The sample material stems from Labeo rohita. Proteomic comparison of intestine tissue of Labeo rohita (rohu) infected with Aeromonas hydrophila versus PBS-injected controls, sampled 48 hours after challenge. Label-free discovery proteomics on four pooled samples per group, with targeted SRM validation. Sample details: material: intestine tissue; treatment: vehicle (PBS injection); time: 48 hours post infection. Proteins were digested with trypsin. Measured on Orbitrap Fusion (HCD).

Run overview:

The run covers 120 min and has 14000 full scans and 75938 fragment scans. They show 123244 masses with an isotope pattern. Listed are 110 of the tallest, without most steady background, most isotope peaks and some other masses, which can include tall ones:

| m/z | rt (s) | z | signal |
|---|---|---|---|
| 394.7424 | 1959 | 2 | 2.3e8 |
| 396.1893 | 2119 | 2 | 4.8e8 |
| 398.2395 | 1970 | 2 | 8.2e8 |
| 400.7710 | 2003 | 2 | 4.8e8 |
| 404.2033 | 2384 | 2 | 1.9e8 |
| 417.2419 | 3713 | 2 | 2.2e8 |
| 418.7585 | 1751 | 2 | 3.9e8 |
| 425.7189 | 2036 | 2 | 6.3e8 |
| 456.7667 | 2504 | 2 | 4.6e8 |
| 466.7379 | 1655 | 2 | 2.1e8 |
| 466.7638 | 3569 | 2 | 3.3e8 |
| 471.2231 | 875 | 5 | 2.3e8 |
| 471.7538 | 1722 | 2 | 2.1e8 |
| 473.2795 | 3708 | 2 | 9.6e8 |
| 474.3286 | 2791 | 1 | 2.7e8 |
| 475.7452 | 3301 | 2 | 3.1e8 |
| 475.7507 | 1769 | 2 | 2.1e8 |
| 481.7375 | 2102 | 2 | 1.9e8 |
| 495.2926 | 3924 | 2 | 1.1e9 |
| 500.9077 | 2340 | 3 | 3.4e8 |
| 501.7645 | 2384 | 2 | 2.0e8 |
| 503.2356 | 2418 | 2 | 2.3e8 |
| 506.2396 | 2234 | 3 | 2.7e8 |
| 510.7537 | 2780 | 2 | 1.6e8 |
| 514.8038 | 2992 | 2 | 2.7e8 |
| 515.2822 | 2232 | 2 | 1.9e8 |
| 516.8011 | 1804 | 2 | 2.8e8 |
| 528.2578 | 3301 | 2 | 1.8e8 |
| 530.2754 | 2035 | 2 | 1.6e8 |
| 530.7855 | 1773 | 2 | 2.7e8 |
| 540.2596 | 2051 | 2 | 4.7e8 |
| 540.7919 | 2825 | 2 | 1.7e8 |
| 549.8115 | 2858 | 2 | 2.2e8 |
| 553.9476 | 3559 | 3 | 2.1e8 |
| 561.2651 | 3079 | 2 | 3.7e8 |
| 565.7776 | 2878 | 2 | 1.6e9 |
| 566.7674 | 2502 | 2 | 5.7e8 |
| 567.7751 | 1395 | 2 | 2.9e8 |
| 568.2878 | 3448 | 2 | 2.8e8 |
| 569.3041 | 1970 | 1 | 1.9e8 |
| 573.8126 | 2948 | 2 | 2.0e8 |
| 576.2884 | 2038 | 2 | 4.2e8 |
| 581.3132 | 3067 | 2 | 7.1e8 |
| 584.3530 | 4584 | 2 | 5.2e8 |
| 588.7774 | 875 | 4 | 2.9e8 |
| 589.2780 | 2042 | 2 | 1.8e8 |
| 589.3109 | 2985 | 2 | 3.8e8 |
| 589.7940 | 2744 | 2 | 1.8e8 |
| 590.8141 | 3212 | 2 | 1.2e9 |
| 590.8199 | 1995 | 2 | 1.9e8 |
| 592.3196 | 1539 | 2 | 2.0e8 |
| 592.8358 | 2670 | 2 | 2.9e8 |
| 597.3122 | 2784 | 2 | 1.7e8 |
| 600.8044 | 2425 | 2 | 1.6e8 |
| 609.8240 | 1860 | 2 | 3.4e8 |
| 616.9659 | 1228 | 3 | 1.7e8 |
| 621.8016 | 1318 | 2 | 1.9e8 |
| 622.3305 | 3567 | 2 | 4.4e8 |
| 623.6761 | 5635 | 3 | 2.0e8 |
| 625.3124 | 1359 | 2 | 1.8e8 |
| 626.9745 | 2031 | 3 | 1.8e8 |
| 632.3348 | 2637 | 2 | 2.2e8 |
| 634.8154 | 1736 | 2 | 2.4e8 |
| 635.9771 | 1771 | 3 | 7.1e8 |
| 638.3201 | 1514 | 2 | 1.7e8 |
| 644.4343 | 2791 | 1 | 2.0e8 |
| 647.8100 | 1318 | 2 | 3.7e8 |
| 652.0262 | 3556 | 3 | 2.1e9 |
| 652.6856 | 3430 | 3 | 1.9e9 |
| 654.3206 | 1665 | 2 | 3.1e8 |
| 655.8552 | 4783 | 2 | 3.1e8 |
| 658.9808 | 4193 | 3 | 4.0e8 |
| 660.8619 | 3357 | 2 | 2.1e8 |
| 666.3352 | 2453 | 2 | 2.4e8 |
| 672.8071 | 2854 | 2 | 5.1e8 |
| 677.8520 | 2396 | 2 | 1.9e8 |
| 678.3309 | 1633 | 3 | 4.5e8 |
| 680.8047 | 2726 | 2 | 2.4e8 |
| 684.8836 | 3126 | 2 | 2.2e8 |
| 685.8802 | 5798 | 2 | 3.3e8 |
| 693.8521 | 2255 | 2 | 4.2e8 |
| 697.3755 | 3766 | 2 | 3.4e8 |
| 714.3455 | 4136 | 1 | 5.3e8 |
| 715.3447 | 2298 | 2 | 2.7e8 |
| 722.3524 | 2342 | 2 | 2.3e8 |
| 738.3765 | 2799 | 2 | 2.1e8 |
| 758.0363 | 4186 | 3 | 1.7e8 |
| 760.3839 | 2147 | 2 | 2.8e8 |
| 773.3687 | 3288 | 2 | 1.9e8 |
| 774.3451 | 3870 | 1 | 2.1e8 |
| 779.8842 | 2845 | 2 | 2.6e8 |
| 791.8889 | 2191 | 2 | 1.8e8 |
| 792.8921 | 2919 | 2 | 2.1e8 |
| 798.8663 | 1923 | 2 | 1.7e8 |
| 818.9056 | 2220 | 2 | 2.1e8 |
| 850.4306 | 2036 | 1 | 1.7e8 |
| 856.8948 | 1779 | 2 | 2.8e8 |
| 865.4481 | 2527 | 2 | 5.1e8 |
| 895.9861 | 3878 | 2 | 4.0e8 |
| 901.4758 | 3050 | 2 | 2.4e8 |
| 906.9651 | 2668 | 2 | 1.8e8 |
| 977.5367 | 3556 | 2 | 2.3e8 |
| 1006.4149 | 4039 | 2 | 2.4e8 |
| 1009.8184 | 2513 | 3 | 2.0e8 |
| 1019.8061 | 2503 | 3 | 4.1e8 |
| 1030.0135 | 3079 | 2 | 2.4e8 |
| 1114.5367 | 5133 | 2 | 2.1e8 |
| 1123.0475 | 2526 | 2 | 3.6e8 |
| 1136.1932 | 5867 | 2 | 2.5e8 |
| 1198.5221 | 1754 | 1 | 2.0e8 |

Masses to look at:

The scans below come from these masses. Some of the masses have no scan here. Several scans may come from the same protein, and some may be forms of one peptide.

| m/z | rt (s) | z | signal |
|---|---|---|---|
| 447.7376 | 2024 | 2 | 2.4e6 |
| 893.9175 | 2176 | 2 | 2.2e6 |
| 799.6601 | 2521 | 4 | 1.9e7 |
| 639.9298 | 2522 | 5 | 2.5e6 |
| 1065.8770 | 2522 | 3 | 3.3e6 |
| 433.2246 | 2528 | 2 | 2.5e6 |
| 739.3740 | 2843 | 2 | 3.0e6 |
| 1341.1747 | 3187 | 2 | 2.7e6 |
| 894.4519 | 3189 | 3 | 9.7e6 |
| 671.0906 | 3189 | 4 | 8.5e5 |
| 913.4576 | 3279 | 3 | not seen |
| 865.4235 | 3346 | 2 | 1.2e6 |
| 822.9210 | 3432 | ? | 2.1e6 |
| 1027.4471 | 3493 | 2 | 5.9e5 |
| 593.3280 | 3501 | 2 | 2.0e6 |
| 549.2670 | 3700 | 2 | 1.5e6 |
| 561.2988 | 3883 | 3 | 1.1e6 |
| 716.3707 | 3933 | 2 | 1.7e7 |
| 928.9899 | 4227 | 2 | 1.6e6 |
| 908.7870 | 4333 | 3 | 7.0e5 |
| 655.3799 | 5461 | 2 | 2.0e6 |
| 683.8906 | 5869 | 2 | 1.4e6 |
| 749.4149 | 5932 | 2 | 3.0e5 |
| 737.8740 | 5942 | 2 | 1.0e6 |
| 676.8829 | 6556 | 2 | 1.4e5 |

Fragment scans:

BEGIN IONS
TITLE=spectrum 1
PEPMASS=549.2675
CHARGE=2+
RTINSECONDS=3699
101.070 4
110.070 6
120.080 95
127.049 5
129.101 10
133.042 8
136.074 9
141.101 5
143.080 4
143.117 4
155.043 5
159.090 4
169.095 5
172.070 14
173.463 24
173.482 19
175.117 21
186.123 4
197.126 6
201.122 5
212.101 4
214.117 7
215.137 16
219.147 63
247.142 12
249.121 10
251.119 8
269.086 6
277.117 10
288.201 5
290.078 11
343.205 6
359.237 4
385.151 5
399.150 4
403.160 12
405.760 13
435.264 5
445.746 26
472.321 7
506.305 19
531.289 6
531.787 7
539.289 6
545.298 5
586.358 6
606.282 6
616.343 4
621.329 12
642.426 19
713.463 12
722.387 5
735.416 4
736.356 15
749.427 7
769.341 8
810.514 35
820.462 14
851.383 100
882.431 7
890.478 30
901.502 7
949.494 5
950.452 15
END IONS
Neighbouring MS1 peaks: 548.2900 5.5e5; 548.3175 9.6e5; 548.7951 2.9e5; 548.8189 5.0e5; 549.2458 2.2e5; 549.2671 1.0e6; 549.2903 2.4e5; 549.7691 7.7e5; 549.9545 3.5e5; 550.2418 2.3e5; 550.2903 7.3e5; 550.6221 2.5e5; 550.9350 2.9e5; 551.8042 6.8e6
Leading candidate: FVDDDAFIR 99%
Peak identities: 175.117 y1 +R | 288.201 y2 +I | 435.264 y3 +F | 506.305 y4 +A | 621.329 y5 +D | 736.356 y6 +D | 851.383 y7 +D | 950.452 y8 +V | 247.142 b2 +FV | 219.147 a2 | 120.080 imm. F
Likely interfering peptide: GNNPAGLLALR/2 at m/z 548.32, with 172.070 b2 | 359.237 y3 | 472.321 y4 | 642.426 y6 | 713.463 y7 | 810.514 y8

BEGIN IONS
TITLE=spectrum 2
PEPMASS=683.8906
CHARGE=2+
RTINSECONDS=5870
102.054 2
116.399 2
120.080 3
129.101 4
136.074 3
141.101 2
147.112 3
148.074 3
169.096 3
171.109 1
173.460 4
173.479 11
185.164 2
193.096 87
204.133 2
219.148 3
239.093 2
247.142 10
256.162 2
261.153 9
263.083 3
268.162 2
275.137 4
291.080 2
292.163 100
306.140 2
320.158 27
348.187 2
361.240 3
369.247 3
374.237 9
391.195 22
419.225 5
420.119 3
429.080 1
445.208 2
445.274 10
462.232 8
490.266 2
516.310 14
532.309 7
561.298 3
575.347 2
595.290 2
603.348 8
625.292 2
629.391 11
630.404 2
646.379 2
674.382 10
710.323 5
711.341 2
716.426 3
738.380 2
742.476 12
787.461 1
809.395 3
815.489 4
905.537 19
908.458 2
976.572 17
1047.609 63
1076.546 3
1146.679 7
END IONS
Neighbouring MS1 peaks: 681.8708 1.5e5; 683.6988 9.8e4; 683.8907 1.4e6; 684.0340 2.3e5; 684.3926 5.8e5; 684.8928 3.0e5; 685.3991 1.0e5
Leading candidate: [Carbamidomethyl]-YVAAYLLAALGGK 85%; else none of these 15%
Peak identities: 147.112 y1 +K | 204.133 y2 +G | 261.153 y3 +G | 374.237 y4 +L | 445.274 y5 +A | 516.310 y6 +A | 629.391 y7 +L | 742.476 y8 +L | 905.537 y9 +Y | 976.572 y10 +A | 1047.609 y11 +A | 1146.679 y12 +V | 320.158 b2 +[Carbamidomethyl]-YV | 391.195 b3 +A | 462.232 b4 +A | 625.292 b5 +Y | 738.380 b6 +L | 129.101 y1-H2O | 193.096 a1 | 292.163 a2 | 256.162 int. LAA | 306.140 int. AAY | 348.187 int. AYL | 369.247 int. LLAA | 419.225 int. AAYL | 136.074 imm. Y

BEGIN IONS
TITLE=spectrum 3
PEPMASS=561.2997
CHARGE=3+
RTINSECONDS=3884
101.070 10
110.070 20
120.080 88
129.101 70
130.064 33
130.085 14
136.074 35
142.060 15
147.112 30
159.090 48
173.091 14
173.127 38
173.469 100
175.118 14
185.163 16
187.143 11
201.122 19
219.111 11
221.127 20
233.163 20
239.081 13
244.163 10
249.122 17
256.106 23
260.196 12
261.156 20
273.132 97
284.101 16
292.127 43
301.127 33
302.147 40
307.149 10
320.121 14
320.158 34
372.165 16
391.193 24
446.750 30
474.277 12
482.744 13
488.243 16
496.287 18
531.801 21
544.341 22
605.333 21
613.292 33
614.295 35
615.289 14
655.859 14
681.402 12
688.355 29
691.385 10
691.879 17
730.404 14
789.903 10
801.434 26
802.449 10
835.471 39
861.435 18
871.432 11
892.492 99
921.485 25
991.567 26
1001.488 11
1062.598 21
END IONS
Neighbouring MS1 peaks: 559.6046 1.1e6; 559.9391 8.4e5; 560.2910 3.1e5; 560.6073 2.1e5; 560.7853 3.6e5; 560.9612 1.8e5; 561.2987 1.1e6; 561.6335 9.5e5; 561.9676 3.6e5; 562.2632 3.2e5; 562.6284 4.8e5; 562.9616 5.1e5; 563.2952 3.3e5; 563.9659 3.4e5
Leading candidate: NWATFAVGPGHGVQLK 99%
Peak identities: 147.112 y1 +K | 260.196 y2 +L | 244.163 y4(2+) +VQ | 544.341 y5 +G | 681.402 y6 +H | 835.471 y8 +PG | 892.492 y9 +G | 446.750 y9(2+) | 991.567 y10 +V | 496.287 y10(2+) | 1062.598 y11 +A | 531.801 y11(2+) | 605.333 y12(2+) +F | 655.859 y13(2+) +T | 691.385 y14(2+) +A | 301.127 b2 +NW | 372.165 b3 +A | 1001.488 b10 | 129.101 y1-H2O | 130.085 y1-NH3 | 284.101 b2-NH3 | 273.132 a2 | 173.091 int. AT | 219.111 int. FA | 221.127 int. TF-CO | 249.122 int. TF | 302.147 int. ATF-H2O | 320.158 int. ATF | 391.193 int. ATFA | 101.070 imm. Q | 110.070 imm. H | 120.080 imm. F | 159.090 imm. W

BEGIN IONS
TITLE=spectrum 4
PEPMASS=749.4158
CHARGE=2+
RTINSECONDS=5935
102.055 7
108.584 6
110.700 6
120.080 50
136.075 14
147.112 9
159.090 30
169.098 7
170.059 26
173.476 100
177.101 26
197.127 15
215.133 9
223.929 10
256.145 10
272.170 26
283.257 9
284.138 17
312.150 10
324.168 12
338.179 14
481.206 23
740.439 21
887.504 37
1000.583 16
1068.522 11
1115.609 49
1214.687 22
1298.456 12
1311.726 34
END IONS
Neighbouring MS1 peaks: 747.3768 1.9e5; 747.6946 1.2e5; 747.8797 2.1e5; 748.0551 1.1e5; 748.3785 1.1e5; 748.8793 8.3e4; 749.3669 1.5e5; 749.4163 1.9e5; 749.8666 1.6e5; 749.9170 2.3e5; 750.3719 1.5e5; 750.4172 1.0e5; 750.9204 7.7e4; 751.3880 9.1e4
Leading candidate: WPVDLFQNLLPR 99%
Peak identities: 272.170 y2 +PR | 740.439 y6 | 887.504 y7 +F | 1000.583 y8 +L | 1115.609 y9 +D | 1214.687 y10 +V | 1311.726 y11 +P | 284.138 b2 +WP | 256.145 a2 | 197.127 int. PV | 120.080 imm. F | 159.090 imm. W

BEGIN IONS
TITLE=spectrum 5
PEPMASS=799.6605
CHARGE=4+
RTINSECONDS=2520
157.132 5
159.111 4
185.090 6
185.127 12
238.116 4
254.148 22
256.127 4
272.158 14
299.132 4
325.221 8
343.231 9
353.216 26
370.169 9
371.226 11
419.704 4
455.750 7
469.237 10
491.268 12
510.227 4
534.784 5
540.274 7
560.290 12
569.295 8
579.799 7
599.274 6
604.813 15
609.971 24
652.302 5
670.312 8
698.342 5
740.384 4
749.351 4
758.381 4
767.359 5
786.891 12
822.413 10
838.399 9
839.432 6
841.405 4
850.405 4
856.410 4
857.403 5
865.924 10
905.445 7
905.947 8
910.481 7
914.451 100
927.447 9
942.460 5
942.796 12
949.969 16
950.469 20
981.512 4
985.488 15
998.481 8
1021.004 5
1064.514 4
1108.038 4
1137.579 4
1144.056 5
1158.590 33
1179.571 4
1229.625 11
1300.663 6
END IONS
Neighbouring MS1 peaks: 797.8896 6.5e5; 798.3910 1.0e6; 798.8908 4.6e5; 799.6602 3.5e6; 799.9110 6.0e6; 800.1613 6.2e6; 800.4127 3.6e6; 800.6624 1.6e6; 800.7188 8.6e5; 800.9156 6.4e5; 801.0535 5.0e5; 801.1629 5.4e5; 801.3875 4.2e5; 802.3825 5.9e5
Leading candidate: LASVPSGGAVAASSAAAPSAGGSAAAPAAEEKKEEK 99%
Peak identities: 1158.590 y10 | 579.799 y10(2+) | 1229.625 y11 +A | 1300.663 y12 +A | 758.381 y15(2+) +GSA | 786.891 y16(2+) +G | 822.413 y17(2+) +A | 865.924 y18(2+) +S | 914.451 y19(2+) +P | 609.971 y19(3+) | 949.969 y20(2+) +A | 985.488 y21(2+) +A | 1021.004 y22(2+) +A | 1064.514 y23(2+) +S | 1108.038 y24(2+) +S | 942.460 y32(3+) | 185.127 b2 +LA | 272.158 b3 +S | 371.226 b4 +V | 740.384 b9 | 857.403 y18-NH3(2+) | 905.445 y19-H2O(2+) | 254.148 b3-H2O | 353.216 b4-H2O | 1137.579 b14-H2O | 157.132 a2 | 343.231 a4 | 185.090 int. PS | 238.116 int. APS-H2O | 256.127 int. APS | 299.132 int. PSGG | 370.169 int. PSGGA | 469.237 int. PSGGAV | 905.947 y19-H2O(2+) isotope | 942.796 y32(3+) isotope | 950.469 y20(2+) isotope

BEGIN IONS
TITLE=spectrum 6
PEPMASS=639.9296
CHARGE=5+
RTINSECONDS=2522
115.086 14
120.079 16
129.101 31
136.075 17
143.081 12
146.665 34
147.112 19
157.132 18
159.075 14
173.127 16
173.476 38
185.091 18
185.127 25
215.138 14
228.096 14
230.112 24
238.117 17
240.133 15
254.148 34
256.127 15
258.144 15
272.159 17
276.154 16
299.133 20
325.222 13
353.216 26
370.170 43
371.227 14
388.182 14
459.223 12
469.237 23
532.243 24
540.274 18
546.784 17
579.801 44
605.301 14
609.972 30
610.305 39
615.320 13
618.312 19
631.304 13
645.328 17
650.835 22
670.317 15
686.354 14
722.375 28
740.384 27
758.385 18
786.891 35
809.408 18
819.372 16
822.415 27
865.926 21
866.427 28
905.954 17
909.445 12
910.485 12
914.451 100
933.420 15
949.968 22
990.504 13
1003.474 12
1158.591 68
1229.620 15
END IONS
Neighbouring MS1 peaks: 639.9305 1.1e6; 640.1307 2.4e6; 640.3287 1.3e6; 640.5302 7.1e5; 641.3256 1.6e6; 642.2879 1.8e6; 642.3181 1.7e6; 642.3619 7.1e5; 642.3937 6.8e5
Same neutral mass as scan 5, in a different charge state and at about the same time. Recurring here: scan 5's y11, y15(2+), y16(2+), y17(2+), y18(2+), y19(2+), y19(3+) and y20(2+).
Leading candidate: LASVPSGGAVAASSAAAPSAGGSAAAPAAEEKKEEK 99%
Peak identities: 147.112 y1 +K | 276.154 y2 +E | 990.504 y8 | 1158.591 y10 +PA | 579.801 y10(2+) | 1229.620 y11 +A | 615.320 y11(2+) | 650.835 y12(2+) +A | 686.354 y13(2+) +A | 758.385 y15(2+) +GS | 786.891 y16(2+) +G | 822.415 y17(2+) +A | 865.926 y18(2+) +S | 914.451 y19(2+) +P | 609.972 y19(3+) | 949.968 y20(2+) +A | 185.127 b2 +LA | 272.159 b3 +S | 371.227 b4 +V | 740.384 b9 | 910.485 b11 +VA | 129.101 y1-H2O | 258.144 y2-H2O | 254.148 b3-H2O | 353.216 b4-H2O | 722.375 b9-H2O | 157.132 a2 | 115.086 int. AA-CO | 143.081 int. AA | 159.075 int. AS | 185.091 int. PS | 230.112 int. AAS | 238.117 int. APS-H2O | 240.133 int. AAP | 256.127 int. APS | 299.133 int. PSGG | 370.170 int. PSGGA | 469.237 int. PSGGAV | 610.305 y19(3+) isotope | 866.427 y18(2+) isotope

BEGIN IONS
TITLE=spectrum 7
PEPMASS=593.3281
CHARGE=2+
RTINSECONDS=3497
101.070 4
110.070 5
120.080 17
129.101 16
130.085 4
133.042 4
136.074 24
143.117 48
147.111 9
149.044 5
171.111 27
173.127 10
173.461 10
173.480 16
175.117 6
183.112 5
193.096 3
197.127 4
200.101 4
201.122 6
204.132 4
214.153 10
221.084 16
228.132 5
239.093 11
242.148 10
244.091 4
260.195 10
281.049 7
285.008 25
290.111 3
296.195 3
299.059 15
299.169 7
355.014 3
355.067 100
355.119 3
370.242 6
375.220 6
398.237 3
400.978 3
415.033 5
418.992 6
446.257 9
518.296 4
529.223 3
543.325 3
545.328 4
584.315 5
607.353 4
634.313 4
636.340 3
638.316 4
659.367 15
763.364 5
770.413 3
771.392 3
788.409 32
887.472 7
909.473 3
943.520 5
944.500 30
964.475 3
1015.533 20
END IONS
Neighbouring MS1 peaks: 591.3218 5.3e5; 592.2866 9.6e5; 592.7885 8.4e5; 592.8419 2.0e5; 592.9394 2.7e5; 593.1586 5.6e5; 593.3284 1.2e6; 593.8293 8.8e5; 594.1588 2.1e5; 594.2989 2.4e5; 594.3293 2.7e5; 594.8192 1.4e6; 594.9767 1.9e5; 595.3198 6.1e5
Leading candidate: GLAGVENVADLK 99%
Peak identities: 147.111 y1 +K | 260.195 y2 +L | 375.220 y3 +D | 446.257 y4 +A | 545.328 y5 +V | 659.367 y6 +N | 788.409 y7 +E | 887.472 y8 +V | 944.500 y9 +G | 1015.533 y10 +A | 171.111 b2 +GL | 242.148 b3 +A | 299.169 b4 +G | 398.237 b5 +V | 129.101 y1-H2O | 130.085 y1-NH3 | 143.117 a2 | 214.153 a3 | 370.242 a5 | 584.315 p-H2O(2+) | 228.132 int. AGV

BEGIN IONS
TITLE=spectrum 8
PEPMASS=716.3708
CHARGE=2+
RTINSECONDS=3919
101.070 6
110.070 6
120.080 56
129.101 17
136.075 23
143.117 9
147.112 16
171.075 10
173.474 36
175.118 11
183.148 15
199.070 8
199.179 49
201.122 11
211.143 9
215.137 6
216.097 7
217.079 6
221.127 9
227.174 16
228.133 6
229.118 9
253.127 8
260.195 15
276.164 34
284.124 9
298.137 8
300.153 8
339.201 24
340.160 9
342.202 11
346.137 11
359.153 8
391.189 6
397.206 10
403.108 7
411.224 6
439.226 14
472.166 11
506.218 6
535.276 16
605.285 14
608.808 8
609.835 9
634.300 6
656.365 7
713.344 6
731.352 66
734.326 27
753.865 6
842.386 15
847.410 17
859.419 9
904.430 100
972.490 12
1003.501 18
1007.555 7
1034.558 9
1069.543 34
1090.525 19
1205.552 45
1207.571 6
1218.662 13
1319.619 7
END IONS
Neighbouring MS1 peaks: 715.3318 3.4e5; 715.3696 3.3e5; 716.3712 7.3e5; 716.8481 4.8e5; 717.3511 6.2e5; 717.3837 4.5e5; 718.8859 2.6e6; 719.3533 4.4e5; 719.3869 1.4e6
Leading candidate: ILDSVGIEVDDTR 99%
Peak identities: 175.118 y1 +R | 276.164 y2 +T | 391.189 y3 +D | 506.218 y4 +D | 605.285 y5 +V | 734.326 y6 +E | 847.410 y7 +I | 904.430 y8 +G | 1003.501 y9 +V | 1090.525 y10 +S | 1205.552 y11 +D | 227.174 b2 +IL | 342.202 b3 +D | 359.153 y6-NH3(2+) | 411.224 b4-H2O | 199.179 a2 | 300.153 int. GIE

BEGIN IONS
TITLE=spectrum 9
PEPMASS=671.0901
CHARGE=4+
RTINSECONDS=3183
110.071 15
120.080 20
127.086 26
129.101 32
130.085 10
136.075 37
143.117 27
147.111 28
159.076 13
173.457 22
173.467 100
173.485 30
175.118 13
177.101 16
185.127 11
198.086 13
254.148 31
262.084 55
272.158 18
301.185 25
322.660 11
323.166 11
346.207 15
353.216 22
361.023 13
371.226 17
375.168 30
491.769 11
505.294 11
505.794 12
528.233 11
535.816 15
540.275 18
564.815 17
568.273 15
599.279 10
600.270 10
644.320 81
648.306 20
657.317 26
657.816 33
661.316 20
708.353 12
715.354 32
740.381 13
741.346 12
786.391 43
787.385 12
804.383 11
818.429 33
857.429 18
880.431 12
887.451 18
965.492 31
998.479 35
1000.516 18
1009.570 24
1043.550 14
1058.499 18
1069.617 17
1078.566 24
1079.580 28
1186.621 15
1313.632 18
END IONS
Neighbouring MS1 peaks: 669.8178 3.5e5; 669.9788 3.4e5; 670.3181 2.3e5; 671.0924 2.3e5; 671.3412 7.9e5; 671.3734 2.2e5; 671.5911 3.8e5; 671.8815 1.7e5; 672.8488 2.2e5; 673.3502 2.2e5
Relative to scan 6, this peptide measures about 514.28 Da lighter. Shared peaks include scan 6's b2, b3, b4, b9 and y1. Moved by the same mass, divided by the ion's charge: that scan's y10 to 644.320 (y6 here), y10(2+) to 322.660 (y6(2+) here), y11 to 715.354 (y7 here), y19(2+) to 657.317 (y15(2+) here).
Leading candidate: LASVPSGGAVAASSAAAPSAGGSAAAPAAEEK 90%
Peak identities: 147.111 y1 +K | 644.320 y6 | 322.660 y6(2+) | 715.354 y7 +A | 786.391 y8 +A | 857.429 y9 +A | 1058.499 y12 +GGS | 1313.632 y15 +PSA | 657.317 y15(2+) | 185.127 b2 +LA | 272.158 b3 +S | 371.226 b4 +V | 740.381 b9 | 129.101 y1-H2O | 130.085 y1-NH3 | 600.270 y14-NH3(2+) | 648.306 y15-H2O(2+) | 998.479 y24-NH3(2+) | 254.148 b3-H2O | 353.216 b4-H2O | 657.816 y15(2+) isotope

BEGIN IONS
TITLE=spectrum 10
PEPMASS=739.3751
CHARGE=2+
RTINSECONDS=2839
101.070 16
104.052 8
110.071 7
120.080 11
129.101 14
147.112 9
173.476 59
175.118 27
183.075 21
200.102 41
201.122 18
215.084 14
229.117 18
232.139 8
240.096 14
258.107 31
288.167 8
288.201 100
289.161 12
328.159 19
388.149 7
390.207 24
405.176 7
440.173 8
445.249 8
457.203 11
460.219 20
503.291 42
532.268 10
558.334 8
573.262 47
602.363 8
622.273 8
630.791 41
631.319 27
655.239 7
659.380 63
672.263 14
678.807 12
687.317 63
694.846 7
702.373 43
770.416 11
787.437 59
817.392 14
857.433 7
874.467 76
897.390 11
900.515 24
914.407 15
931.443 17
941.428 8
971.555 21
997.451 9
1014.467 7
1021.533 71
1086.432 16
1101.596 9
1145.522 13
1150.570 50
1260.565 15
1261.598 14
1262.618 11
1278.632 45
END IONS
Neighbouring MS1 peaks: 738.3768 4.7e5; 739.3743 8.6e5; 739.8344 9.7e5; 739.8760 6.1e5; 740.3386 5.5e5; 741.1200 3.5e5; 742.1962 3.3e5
Leading candidate: AQQEFSQGVLTNR 99%
Peak identities: 175.118 y1 +R | 289.161 y2 +N | 390.207 y3 +T | 503.291 y4 +L | 602.363 y5 +V | 659.380 y6 +G | 787.437 y7 +Q | 874.467 y8 +S | 1021.533 y9 +F | 1150.570 y10 +E | 1278.632 y11 +Q | 200.102 b2 +AQ | 328.159 b3 +Q | 457.203 b4 +E | 770.416 y7-NH3 | 857.433 y8-NH3 | 1261.598 y11-NH3 | 694.846 y12-H2O(2+) | 183.075 b2-NH3 | 440.173 b4-NH3 | 240.096 int. QE-H2O | 258.107 int. QE | 405.176 int. QEF | 101.070 imm. Q | 120.080 imm. F
Likely interfering peptide: SSNSEAIQTINVGR/2 at m/z 738.38, with 232.139 y2 | 445.249 y4 | 558.334 y5 | 900.515 y8 | 971.555 y9

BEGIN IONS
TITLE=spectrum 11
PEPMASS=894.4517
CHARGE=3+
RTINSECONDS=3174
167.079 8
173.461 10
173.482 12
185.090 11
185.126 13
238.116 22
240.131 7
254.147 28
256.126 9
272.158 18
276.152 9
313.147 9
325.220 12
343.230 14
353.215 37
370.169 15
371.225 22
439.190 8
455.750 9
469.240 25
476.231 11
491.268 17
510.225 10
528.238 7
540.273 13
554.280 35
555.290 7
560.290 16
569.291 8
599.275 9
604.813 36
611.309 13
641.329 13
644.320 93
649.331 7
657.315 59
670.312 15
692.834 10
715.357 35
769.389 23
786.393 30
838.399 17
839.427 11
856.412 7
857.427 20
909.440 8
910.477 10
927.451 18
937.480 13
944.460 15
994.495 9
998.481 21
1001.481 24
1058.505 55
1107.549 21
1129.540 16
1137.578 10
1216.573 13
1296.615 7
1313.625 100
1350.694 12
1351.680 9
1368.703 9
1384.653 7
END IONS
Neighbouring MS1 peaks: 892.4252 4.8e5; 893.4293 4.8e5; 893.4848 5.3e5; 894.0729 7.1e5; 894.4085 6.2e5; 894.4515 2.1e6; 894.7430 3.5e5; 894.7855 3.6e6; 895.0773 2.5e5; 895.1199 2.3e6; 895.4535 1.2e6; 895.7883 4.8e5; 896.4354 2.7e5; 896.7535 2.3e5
The same neutral mass as scan 9, at another charge and at about the same time. Shared peaks include scan 9's b4, y6, y7, y8, y9, y12, y15 and y15(2+).
Leading candidate: LASVPSGGAVAASSAAAPSAGGSAAAPAAEEK 99%
Peak identities: 276.152 y2 +EK | 476.231 y4 +AE | 644.320 y6 +PA | 715.357 y7 +A | 786.393 y8 +A | 857.427 y9 +A | 944.460 y10 +S | 1001.481 y11 +G | 1058.505 y12 +G | 1129.540 y13 +A | 1216.573 y14 +S | 1313.625 y15 +P | 657.315 y15(2+) | 1384.653 y16 +A | 692.834 y16(2+) | 185.126 b2 +LA | 272.158 b3 +S | 371.225 b4 +V | 1368.703 b17 | 839.427 y9-H2O | 998.481 y24-NH3(2+) | 254.147 b3-H2O | 353.215 b4-H2O | 1137.578 b14-H2O | 1350.694 b17-H2O | 343.230 a4 | 167.079 int. PS-H2O | 185.090 int. PS | 238.116 int. APS-H2O | 240.131 int. AAP | 256.126 int. APS | 313.147 int. PSAG | 370.169 int. PSGGA | 469.240 int. PSGGAV

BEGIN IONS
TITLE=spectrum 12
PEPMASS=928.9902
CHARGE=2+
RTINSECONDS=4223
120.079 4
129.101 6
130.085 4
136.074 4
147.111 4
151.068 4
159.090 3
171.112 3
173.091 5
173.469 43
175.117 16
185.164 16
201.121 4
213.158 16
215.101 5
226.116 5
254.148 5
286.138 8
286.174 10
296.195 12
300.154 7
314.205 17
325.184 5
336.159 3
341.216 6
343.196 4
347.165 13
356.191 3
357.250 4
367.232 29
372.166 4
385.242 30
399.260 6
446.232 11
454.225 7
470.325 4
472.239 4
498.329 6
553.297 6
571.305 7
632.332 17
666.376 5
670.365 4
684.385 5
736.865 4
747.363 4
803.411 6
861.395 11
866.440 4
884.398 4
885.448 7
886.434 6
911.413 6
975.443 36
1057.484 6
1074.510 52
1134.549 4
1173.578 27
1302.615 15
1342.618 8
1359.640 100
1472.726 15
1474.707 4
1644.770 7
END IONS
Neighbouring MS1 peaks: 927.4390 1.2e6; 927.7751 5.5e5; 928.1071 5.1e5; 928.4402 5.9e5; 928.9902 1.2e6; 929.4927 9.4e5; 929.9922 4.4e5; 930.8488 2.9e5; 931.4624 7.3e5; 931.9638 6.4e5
Leading candidate: LVTAIGEVVNNDSVVGDR 99%
Peak identities: 175.117 y1 +R | 347.165 y3 +GD | 446.232 y4 +V | 632.332 y6 +SV | 747.363 y7 +D | 861.395 y8 +N | 975.443 y9 +N | 1074.510 y10 +V | 1173.578 y11 +V | 1302.615 y12 +E | 1359.640 y13 +G | 1472.726 y14 +I | 736.865 y14(2+) | 213.158 b2 +LV | 314.205 b3 +T | 385.242 b4 +A | 498.329 b5 +I | 684.385 b7 +GE | 1057.484 y10-NH3 | 1342.618 y13-NH3 | 296.195 b3-H2O | 367.232 b4-H2O | 666.376 b7-H2O | 185.164 a2 | 357.250 a4 | 171.112 int. IG | 173.091 int. TA | 201.121 int. VT | 286.138 int. GEV | 286.174 int. TAI | 300.154 int. IGE | 343.196 int. TAIG

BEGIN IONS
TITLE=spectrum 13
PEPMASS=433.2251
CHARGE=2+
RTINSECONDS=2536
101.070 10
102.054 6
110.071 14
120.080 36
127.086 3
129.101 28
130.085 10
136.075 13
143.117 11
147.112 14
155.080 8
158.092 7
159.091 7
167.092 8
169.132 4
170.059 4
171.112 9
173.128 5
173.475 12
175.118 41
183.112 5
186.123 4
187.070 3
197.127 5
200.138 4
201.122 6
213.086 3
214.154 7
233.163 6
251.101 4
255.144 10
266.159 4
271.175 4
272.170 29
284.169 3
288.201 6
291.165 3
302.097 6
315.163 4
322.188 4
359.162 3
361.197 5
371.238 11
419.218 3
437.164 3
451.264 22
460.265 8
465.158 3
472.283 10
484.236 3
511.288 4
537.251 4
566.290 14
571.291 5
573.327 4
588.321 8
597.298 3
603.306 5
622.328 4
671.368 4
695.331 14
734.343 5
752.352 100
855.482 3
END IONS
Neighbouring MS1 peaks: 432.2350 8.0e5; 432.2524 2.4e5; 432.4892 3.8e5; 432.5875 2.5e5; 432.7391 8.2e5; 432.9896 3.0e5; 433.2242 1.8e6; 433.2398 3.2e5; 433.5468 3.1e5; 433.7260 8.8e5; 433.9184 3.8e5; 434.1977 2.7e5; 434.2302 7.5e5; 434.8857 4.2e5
Leading candidate: IGEDYIR 99%
Peak identities: 175.118 y1 +R | 288.201 y2 +I | 451.264 y3 +Y | 566.290 y4 +D | 695.331 y5 +E | 752.352 y6 +G | 171.112 b2 +IG | 158.092 y1-NH3 | 271.175 y2-NH3 | 734.343 y6-H2O | 143.117 a2 | 302.097 int. GED | 465.158 int. GEDY | 102.054 imm. E | 136.075 imm. Y

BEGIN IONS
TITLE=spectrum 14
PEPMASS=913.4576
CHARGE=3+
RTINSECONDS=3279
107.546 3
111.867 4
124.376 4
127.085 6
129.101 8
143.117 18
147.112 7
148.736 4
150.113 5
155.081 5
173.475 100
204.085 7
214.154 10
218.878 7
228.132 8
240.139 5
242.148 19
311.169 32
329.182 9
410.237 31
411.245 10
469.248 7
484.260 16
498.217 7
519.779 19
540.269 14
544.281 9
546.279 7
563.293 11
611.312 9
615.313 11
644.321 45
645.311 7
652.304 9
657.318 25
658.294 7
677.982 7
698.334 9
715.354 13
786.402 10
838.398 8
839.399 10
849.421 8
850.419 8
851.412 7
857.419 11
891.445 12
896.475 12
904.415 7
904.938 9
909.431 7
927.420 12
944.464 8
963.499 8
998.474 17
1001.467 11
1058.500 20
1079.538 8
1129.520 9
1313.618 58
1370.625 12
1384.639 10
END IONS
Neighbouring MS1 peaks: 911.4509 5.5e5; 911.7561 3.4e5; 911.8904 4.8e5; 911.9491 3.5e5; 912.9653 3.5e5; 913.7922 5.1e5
Leading candidate: [Carbamidomethyl]-LASVPSGGAVAASSAAAPSAGGSAAAPAAEEK 35%; else none of these 65%
Peak identities: 147.112 y1 +K | 644.321 y6 | 715.354 y7 +A | 786.402 y8 +A | 857.419 y9 +A | 944.464 y10 +S | 1001.467 y11 +G | 1058.500 y12 +G | 1129.520 y13 +A | 1313.618 y15 +PS | 657.318 y15(2+) | 1384.639 y16 +A | 242.148 b2 +[Carbamidomethyl]-LA | 329.182 b3 +S | 896.475 b10 | 129.101 y1-H2O | 698.334 y7-NH3 | 927.420 y10-NH3 | 998.474 y24-NH3(2+) | 311.169 b3-H2O | 410.237 b4-H2O | 143.117 a1 | 214.154 a2 | 228.132 int. GAV | 498.217 int. PAAEE

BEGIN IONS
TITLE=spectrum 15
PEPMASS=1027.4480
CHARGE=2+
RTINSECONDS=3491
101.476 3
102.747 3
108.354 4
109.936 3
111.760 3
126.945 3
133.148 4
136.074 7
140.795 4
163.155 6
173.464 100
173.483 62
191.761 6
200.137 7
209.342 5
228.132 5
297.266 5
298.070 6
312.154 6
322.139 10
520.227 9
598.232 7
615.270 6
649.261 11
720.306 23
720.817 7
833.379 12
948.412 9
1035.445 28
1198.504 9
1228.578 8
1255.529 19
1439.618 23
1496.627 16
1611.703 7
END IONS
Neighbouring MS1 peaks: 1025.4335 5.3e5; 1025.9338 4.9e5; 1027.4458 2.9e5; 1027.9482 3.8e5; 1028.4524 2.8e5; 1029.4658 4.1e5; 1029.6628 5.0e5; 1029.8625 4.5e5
Leading candidate: DTINNGPSGYSDLAEC[Carbamidomethyl]ANR 99%
Peak identities: 520.227 y4 | 649.261 y5 +E | 720.306 y6 +A | 833.379 y7 +L | 948.412 y8 +D | 1035.445 y9 +S | 1198.504 y10 +Y | 1255.529 y11 +G | 1439.618 y13 +PS | 1496.627 y14 +G | 615.270 b6 | 312.154 b3-H2O | 200.137 int. IN-CO | 228.132 int. IN | 136.074 imm. Y

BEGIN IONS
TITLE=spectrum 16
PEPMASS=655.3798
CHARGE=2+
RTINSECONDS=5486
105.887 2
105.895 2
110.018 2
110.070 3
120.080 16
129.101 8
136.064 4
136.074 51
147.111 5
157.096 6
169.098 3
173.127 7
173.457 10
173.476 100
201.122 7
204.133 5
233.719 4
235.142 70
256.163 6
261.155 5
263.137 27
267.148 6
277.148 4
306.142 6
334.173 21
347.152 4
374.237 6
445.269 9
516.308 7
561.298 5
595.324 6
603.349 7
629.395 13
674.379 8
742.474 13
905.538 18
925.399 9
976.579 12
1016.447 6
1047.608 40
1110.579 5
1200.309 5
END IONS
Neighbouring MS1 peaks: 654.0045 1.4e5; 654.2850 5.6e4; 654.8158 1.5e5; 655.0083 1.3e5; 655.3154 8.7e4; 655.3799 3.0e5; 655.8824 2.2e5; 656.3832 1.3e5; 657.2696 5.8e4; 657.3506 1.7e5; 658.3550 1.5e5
Relative to scan 2, this peptide measures about 57.02 Da lighter. Shared peaks include scan 2's y4, y5, y6, y7, y8, y9, y10 and y11. Moved by the same mass: that scan's b2 to 263.137, b3 to 334.173.
Leading candidate: YVAAYLLAALGGK 99%
Peak identities: 147.111 y1 +K | 204.133 y2 +G | 261.155 y3 +G | 374.237 y4 +L | 445.269 y5 +A | 516.308 y6 +A | 629.395 y7 +L | 742.474 y8 +L | 905.538 y9 +Y | 976.579 y10 +A | 1047.608 y11 +A | 263.137 b2 +YV | 334.173 b3 +A | 129.101 y1-H2O | 235.142 a2 | 256.163 int. LAA | 306.142 int. AAY | 136.074 imm. Y

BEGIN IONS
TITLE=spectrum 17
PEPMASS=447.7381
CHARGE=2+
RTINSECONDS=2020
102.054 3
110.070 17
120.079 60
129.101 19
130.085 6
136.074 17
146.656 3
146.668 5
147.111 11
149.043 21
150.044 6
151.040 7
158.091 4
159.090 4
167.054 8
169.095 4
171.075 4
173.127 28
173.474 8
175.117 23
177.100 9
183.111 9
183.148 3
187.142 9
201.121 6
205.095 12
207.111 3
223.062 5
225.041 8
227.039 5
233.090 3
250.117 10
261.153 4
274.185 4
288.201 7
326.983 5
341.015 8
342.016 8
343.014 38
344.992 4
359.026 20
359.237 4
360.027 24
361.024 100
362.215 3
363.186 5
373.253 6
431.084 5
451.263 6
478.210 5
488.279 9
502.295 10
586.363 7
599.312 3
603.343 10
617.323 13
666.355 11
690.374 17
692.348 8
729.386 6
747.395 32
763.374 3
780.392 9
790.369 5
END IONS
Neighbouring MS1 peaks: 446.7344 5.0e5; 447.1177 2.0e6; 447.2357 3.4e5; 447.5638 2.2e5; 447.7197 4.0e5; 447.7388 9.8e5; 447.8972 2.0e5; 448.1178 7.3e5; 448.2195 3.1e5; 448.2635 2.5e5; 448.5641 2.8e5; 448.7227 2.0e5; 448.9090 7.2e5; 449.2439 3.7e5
Leading candidate: FGSTEVVR 99%
Peak identities: 175.117 y1 +R | 274.185 y2 +V | 373.253 y3 +V | 502.295 y4 +E | 603.343 y5 +T | 690.374 y6 +S | 747.395 y7 +G | 205.095 b2 +FG | 158.091 y1-NH3 | 729.386 y7-H2O | 177.100 a2 | 102.054 imm. E | 120.079 imm. F

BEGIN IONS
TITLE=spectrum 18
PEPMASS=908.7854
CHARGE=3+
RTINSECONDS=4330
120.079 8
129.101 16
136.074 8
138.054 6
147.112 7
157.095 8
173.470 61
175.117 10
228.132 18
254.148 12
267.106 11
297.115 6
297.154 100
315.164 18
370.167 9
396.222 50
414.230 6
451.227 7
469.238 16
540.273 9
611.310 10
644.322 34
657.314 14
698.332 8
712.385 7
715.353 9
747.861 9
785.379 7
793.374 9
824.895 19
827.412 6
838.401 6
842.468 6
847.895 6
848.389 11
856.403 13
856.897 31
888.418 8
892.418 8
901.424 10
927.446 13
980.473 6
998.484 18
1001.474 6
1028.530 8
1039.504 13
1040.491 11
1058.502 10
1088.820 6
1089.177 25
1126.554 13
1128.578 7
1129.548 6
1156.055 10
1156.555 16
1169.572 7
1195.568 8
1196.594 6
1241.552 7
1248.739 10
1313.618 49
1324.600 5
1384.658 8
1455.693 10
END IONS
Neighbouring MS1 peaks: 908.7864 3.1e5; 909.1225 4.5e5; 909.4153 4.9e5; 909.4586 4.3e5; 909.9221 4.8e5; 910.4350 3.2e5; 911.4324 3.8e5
Leading candidate: [Carbamyl]-LASVPSGGAVAASSAAAPSAGGSAAAPAAEEK 40%; else none of these 60%
Peak identities: 147.112 y1 +K | 644.322 y6 | 715.353 y7 +A | 1001.474 y11 | 1058.502 y12 +G | 1129.548 y13 +A | 1313.618 y15 +PS | 657.314 y15(2+) | 1384.658 y16 +A | 1455.693 y17 +A | 1156.055 y28(2+) | 157.095 b1 +[Carbamyl]-L | 228.132 b2 +A | 315.164 b3 +S | 414.230 b4 +V | 698.332 y7-NH3 | 1040.491 y12-H2O | 998.484 y24-NH3(2+) | 297.154 b3-H2O | 396.222 b4-H2O | 129.101 a1 | 370.167 int. PSGGA | 469.238 int. PSGGAV | 1156.555 y28(2+) isotope

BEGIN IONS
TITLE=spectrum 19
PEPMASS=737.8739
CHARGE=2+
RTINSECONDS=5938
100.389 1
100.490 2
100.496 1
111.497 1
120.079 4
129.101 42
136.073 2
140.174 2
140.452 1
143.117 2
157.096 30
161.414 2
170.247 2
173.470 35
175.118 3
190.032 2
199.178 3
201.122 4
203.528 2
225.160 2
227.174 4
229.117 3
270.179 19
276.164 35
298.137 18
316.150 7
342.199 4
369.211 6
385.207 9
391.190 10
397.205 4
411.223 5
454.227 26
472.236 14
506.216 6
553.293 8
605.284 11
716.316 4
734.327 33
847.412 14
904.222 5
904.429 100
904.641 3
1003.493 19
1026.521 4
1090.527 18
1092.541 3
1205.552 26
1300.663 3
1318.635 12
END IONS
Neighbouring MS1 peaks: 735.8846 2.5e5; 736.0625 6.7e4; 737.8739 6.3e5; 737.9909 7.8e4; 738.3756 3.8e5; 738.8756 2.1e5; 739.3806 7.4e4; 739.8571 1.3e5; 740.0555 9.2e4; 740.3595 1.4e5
Relative to scan 8, the neutral mass is about 43.01 Da heavier. Recurring here: scan 8's y4, y5, y6, y7, y8, y9, y10 and y11. Shifted by that mass: that scan's b2 to 270.179, b3 to 385.207.
Leading candidate: [Carbamyl]-ILDSVGIEVDDTR 90%
Peak identities: 175.118 y1 +R | 276.164 y2 +T | 391.190 y3 +D | 506.216 y4 +D | 605.284 y5 +V | 734.327 y6 +E | 847.412 y7 +I | 904.429 y8 +G | 1003.493 y9 +V | 1090.527 y10 +S | 1205.552 y11 +D | 1318.635 y12 +L | 157.096 b1 +[Carbamyl]-I | 270.179 b2 +L | 385.207 b3 +D | 472.236 b4 +S | 716.316 y6-H2O | 454.227 b4-H2O | 553.293 b5-H2O | 129.101 a1 | 201.122 int. LD-CO | 229.117 int. LD | 298.137 int. LDS-H2O | 316.150 int. LDS | 342.199 int. IEV

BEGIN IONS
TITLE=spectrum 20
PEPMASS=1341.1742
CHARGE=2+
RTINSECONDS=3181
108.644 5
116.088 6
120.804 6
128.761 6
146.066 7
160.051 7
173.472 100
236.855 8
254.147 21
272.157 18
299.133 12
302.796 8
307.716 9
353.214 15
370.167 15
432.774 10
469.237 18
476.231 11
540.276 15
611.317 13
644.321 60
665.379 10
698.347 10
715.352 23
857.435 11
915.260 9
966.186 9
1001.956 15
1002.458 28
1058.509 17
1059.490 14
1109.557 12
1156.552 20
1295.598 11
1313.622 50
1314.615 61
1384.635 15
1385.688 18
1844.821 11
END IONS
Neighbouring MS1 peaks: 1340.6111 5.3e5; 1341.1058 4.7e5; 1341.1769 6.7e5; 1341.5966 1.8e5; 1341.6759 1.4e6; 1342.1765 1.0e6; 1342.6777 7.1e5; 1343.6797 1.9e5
Same neutral mass as scan 11, in a different charge state and at about the same time. Recurring here: scan 11's b3, y4, y6, y7, y9, y12, y15 and y16.
Leading candidate: LASVPSGGAVAASSAAAPSAGGSAAAPAAEEK 60%; else none of these 40%
Peak identities: 476.231 y4 | 644.321 y6 +PA | 715.352 y7 +A | 857.435 y9 +AA | 1058.509 y12 +GGS | 1313.622 y15 +PSA | 1384.635 y16 +A | 272.157 b3 +LAS | 698.347 y7-NH3 | 1295.598 y15-H2O | 254.147 b3-H2O | 353.214 b4-H2O | 299.133 int. PSGG | 370.167 int. PSGGA | 469.237 int. PSGGAV | 1314.615 y15 isotope

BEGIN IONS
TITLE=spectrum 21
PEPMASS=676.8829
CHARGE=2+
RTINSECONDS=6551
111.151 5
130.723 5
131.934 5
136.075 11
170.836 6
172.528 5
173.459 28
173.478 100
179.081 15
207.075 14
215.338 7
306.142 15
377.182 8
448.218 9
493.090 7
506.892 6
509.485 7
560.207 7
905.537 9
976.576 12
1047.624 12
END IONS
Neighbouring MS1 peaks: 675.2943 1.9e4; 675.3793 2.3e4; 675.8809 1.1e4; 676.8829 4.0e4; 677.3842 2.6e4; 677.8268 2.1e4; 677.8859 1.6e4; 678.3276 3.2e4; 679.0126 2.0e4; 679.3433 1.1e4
Leading candidate: [Carbamyl]-YVAAYLLAALGGK 40%; else none of these 60%
Peak identities: 905.537 y9 | 976.576 y10 +A | 1047.624 y11 +A | 207.075 b1 +[Carbamyl]-Y | 306.142 b2 +V | 377.182 b3 +A | 448.218 b4 +A | 179.081 a1 | 136.075 imm. Y

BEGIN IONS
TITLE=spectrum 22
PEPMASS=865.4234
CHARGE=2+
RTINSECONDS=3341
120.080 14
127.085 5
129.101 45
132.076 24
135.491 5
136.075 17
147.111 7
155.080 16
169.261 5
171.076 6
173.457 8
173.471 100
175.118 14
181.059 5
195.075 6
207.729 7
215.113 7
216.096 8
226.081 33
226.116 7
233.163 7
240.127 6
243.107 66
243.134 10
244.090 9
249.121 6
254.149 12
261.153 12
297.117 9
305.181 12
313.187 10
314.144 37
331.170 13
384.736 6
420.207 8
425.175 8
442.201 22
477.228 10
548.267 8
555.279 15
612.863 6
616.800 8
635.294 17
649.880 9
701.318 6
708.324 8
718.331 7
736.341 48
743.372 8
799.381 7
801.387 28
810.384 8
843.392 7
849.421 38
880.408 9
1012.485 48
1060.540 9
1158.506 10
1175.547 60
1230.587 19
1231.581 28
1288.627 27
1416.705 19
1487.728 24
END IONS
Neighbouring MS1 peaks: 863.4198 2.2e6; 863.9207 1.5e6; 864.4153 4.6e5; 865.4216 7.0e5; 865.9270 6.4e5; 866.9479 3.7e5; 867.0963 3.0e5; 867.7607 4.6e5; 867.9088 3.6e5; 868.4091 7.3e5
Leading candidate: NQAQLYYITSQDTGK 99%
Peak identities: 147.111 y1 +K | 305.181 y3 +TG | 420.207 y4 +D | 548.267 y5 +Q | 635.294 y6 +S | 736.341 y7 +T | 849.421 y8 +I | 1012.485 y9 +Y | 1175.547 y10 +Y | 1288.627 y11 +L | 1416.705 y12 +Q | 1487.728 y13 +A | 243.107 b2 +NQ | 314.144 b3 +A | 442.201 b4 +Q | 555.279 b5 +L | 129.101 y1-H2O | 718.331 y7-H2O | 1158.506 y10-NH3 | 799.381 y14-H2O(2+) | 226.081 b2-NH3 | 297.117 b3-NH3 | 425.175 b4-NH3 | 701.318 b6-NH3 | 215.113 a2 | 216.096 int. SQ | 244.090 int. QD | 313.187 int. AQL | 136.075 imm. Y

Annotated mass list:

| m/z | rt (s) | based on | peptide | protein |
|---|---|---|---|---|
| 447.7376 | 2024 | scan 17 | FGSTEVVR | Alpha-1,4 glucan phosphorylase (A0A498MJP2) |
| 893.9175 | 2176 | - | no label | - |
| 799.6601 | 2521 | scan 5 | LASVPSGGAVAASSAAAPSAGGSAAAPAAEEKKEEK | Large ribosomal subunit protein P2 (A0A498N7B5) |
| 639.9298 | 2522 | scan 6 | LASVPSGGAVAASSAAAPSAGGSAAAPAAEEKKEEK | Large ribosomal subunit protein P2 (A0A498N7B5) |
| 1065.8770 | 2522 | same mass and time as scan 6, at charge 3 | LASVPSGGAVAASSAAAPSAGGSAAAPAAEEKKEEK | Large ribosomal subunit protein P2 (A0A498N7B5) |
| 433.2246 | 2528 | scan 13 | IGEDYIR | Alpha-1,4 glucan phosphorylase (A0A498MJP2) |
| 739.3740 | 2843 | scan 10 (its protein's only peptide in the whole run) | AQQEFSQGVLTNR | Secretory carrier-associated membrane protein (A0ABQ8LD37) (rests on one peptide) |
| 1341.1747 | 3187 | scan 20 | LASVPSGGAVAASSAAAPSAGGSAAAPAAEEK (uncertain) | Large ribosomal subunit protein P2 (A0A498N7B5), if the peptide is right |
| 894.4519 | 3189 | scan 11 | LASVPSGGAVAASSAAAPSAGGSAAAPAAEEK | Large ribosomal subunit protein P2 (A0A498N7B5) |
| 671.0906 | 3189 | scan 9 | LASVPSGGAVAASSAAAPSAGGSAAAPAAEEK | Large ribosomal subunit protein P2 (A0A498N7B5) |
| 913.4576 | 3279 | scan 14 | [Carbamidomethyl]-LASVPSGGAVAASSAAAPSAGGSAAAPAAEEK (only a guess) | Large ribosomal subunit protein P2 (A0A498N7B5), if the peptide is right |
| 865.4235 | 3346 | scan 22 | NQAQLYYITSQDTGK | exo-alpha-sialidase (A0A498NC87) |
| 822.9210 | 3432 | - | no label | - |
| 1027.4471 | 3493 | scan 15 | DTINNGPSGYSDLAEC[Carbamidomethyl]ANR | exo-alpha-sialidase (A0A498NC87) |
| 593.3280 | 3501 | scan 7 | GLAGVENVADLK | Alpha-1,4 glucan phosphorylase (A0A498MJP2) |
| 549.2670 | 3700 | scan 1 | FVDDDAFIR | Alpha-1,4 glucan phosphorylase (A0A498MJP2) |
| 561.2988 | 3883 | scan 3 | NWATFAVGPGHGVQLK | exo-alpha-sialidase (A0A498NC87) |
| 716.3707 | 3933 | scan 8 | ILDSVGIEVDDTR | Large ribosomal subunit protein P2 (A0A498N7B5) |
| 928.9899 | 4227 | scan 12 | LVTAIGEVVNNDSVVGDR | Alpha-1,4 glucan phosphorylase (A0A498MJP2) |
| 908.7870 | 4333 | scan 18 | [Carbamyl]-LASVPSGGAVAASSAAAPSAGGSAAAPAAEEK (only a guess) | Large ribosomal subunit protein P2 (A0A498N7B5), if the peptide is right |
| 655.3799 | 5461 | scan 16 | YVAAYLLAALGGK | Large ribosomal subunit protein P2 (A0A498N7B5) |
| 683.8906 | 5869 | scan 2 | [Carbamidomethyl]-YVAAYLLAALGGK | Large ribosomal subunit protein P2 (A0A498N7B5) |
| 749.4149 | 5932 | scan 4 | WPVDLFQNLLPR | Alpha-1,4 glucan phosphorylase (A0A498MJP2) |
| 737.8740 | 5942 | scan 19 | [Carbamyl]-ILDSVGIEVDDTR | Large ribosomal subunit protein P2 (A0A498N7B5) |
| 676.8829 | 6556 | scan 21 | [Carbamyl]-YVAAYLLAALGGK (only a guess) | Large ribosomal subunit protein P2 (A0A498N7B5), if the peptide is right |

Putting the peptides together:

- Scans 1, 4, 7, 12, 13 and 17: 6 peptides of Alpha-1,4 glucan phosphorylase (ROHU_024098, A0A498MJP2). These scans cover residues 18-29, 283-290, 354-365, 474-480, 491-499 and 589-606 of its 808 residues.
- Scans 2, 5, 6, 8, 9, 11, 16 and 19: 4 peptides of Large ribosomal subunit protein P2 (ROHU_009309, A0A498N7B5). These scans cover residues 26-38, 49-61 and 85-120 of its 137 residues. Scans 14, 18, 20 and 21 may belong here too.
- Scans 3, 15 and 22: 3 peptides of exo-alpha-sialidase (ROHU_020458, A0A498NC87). These scans cover residues 36-50, 69-84 and 227-245 of its 282 residues.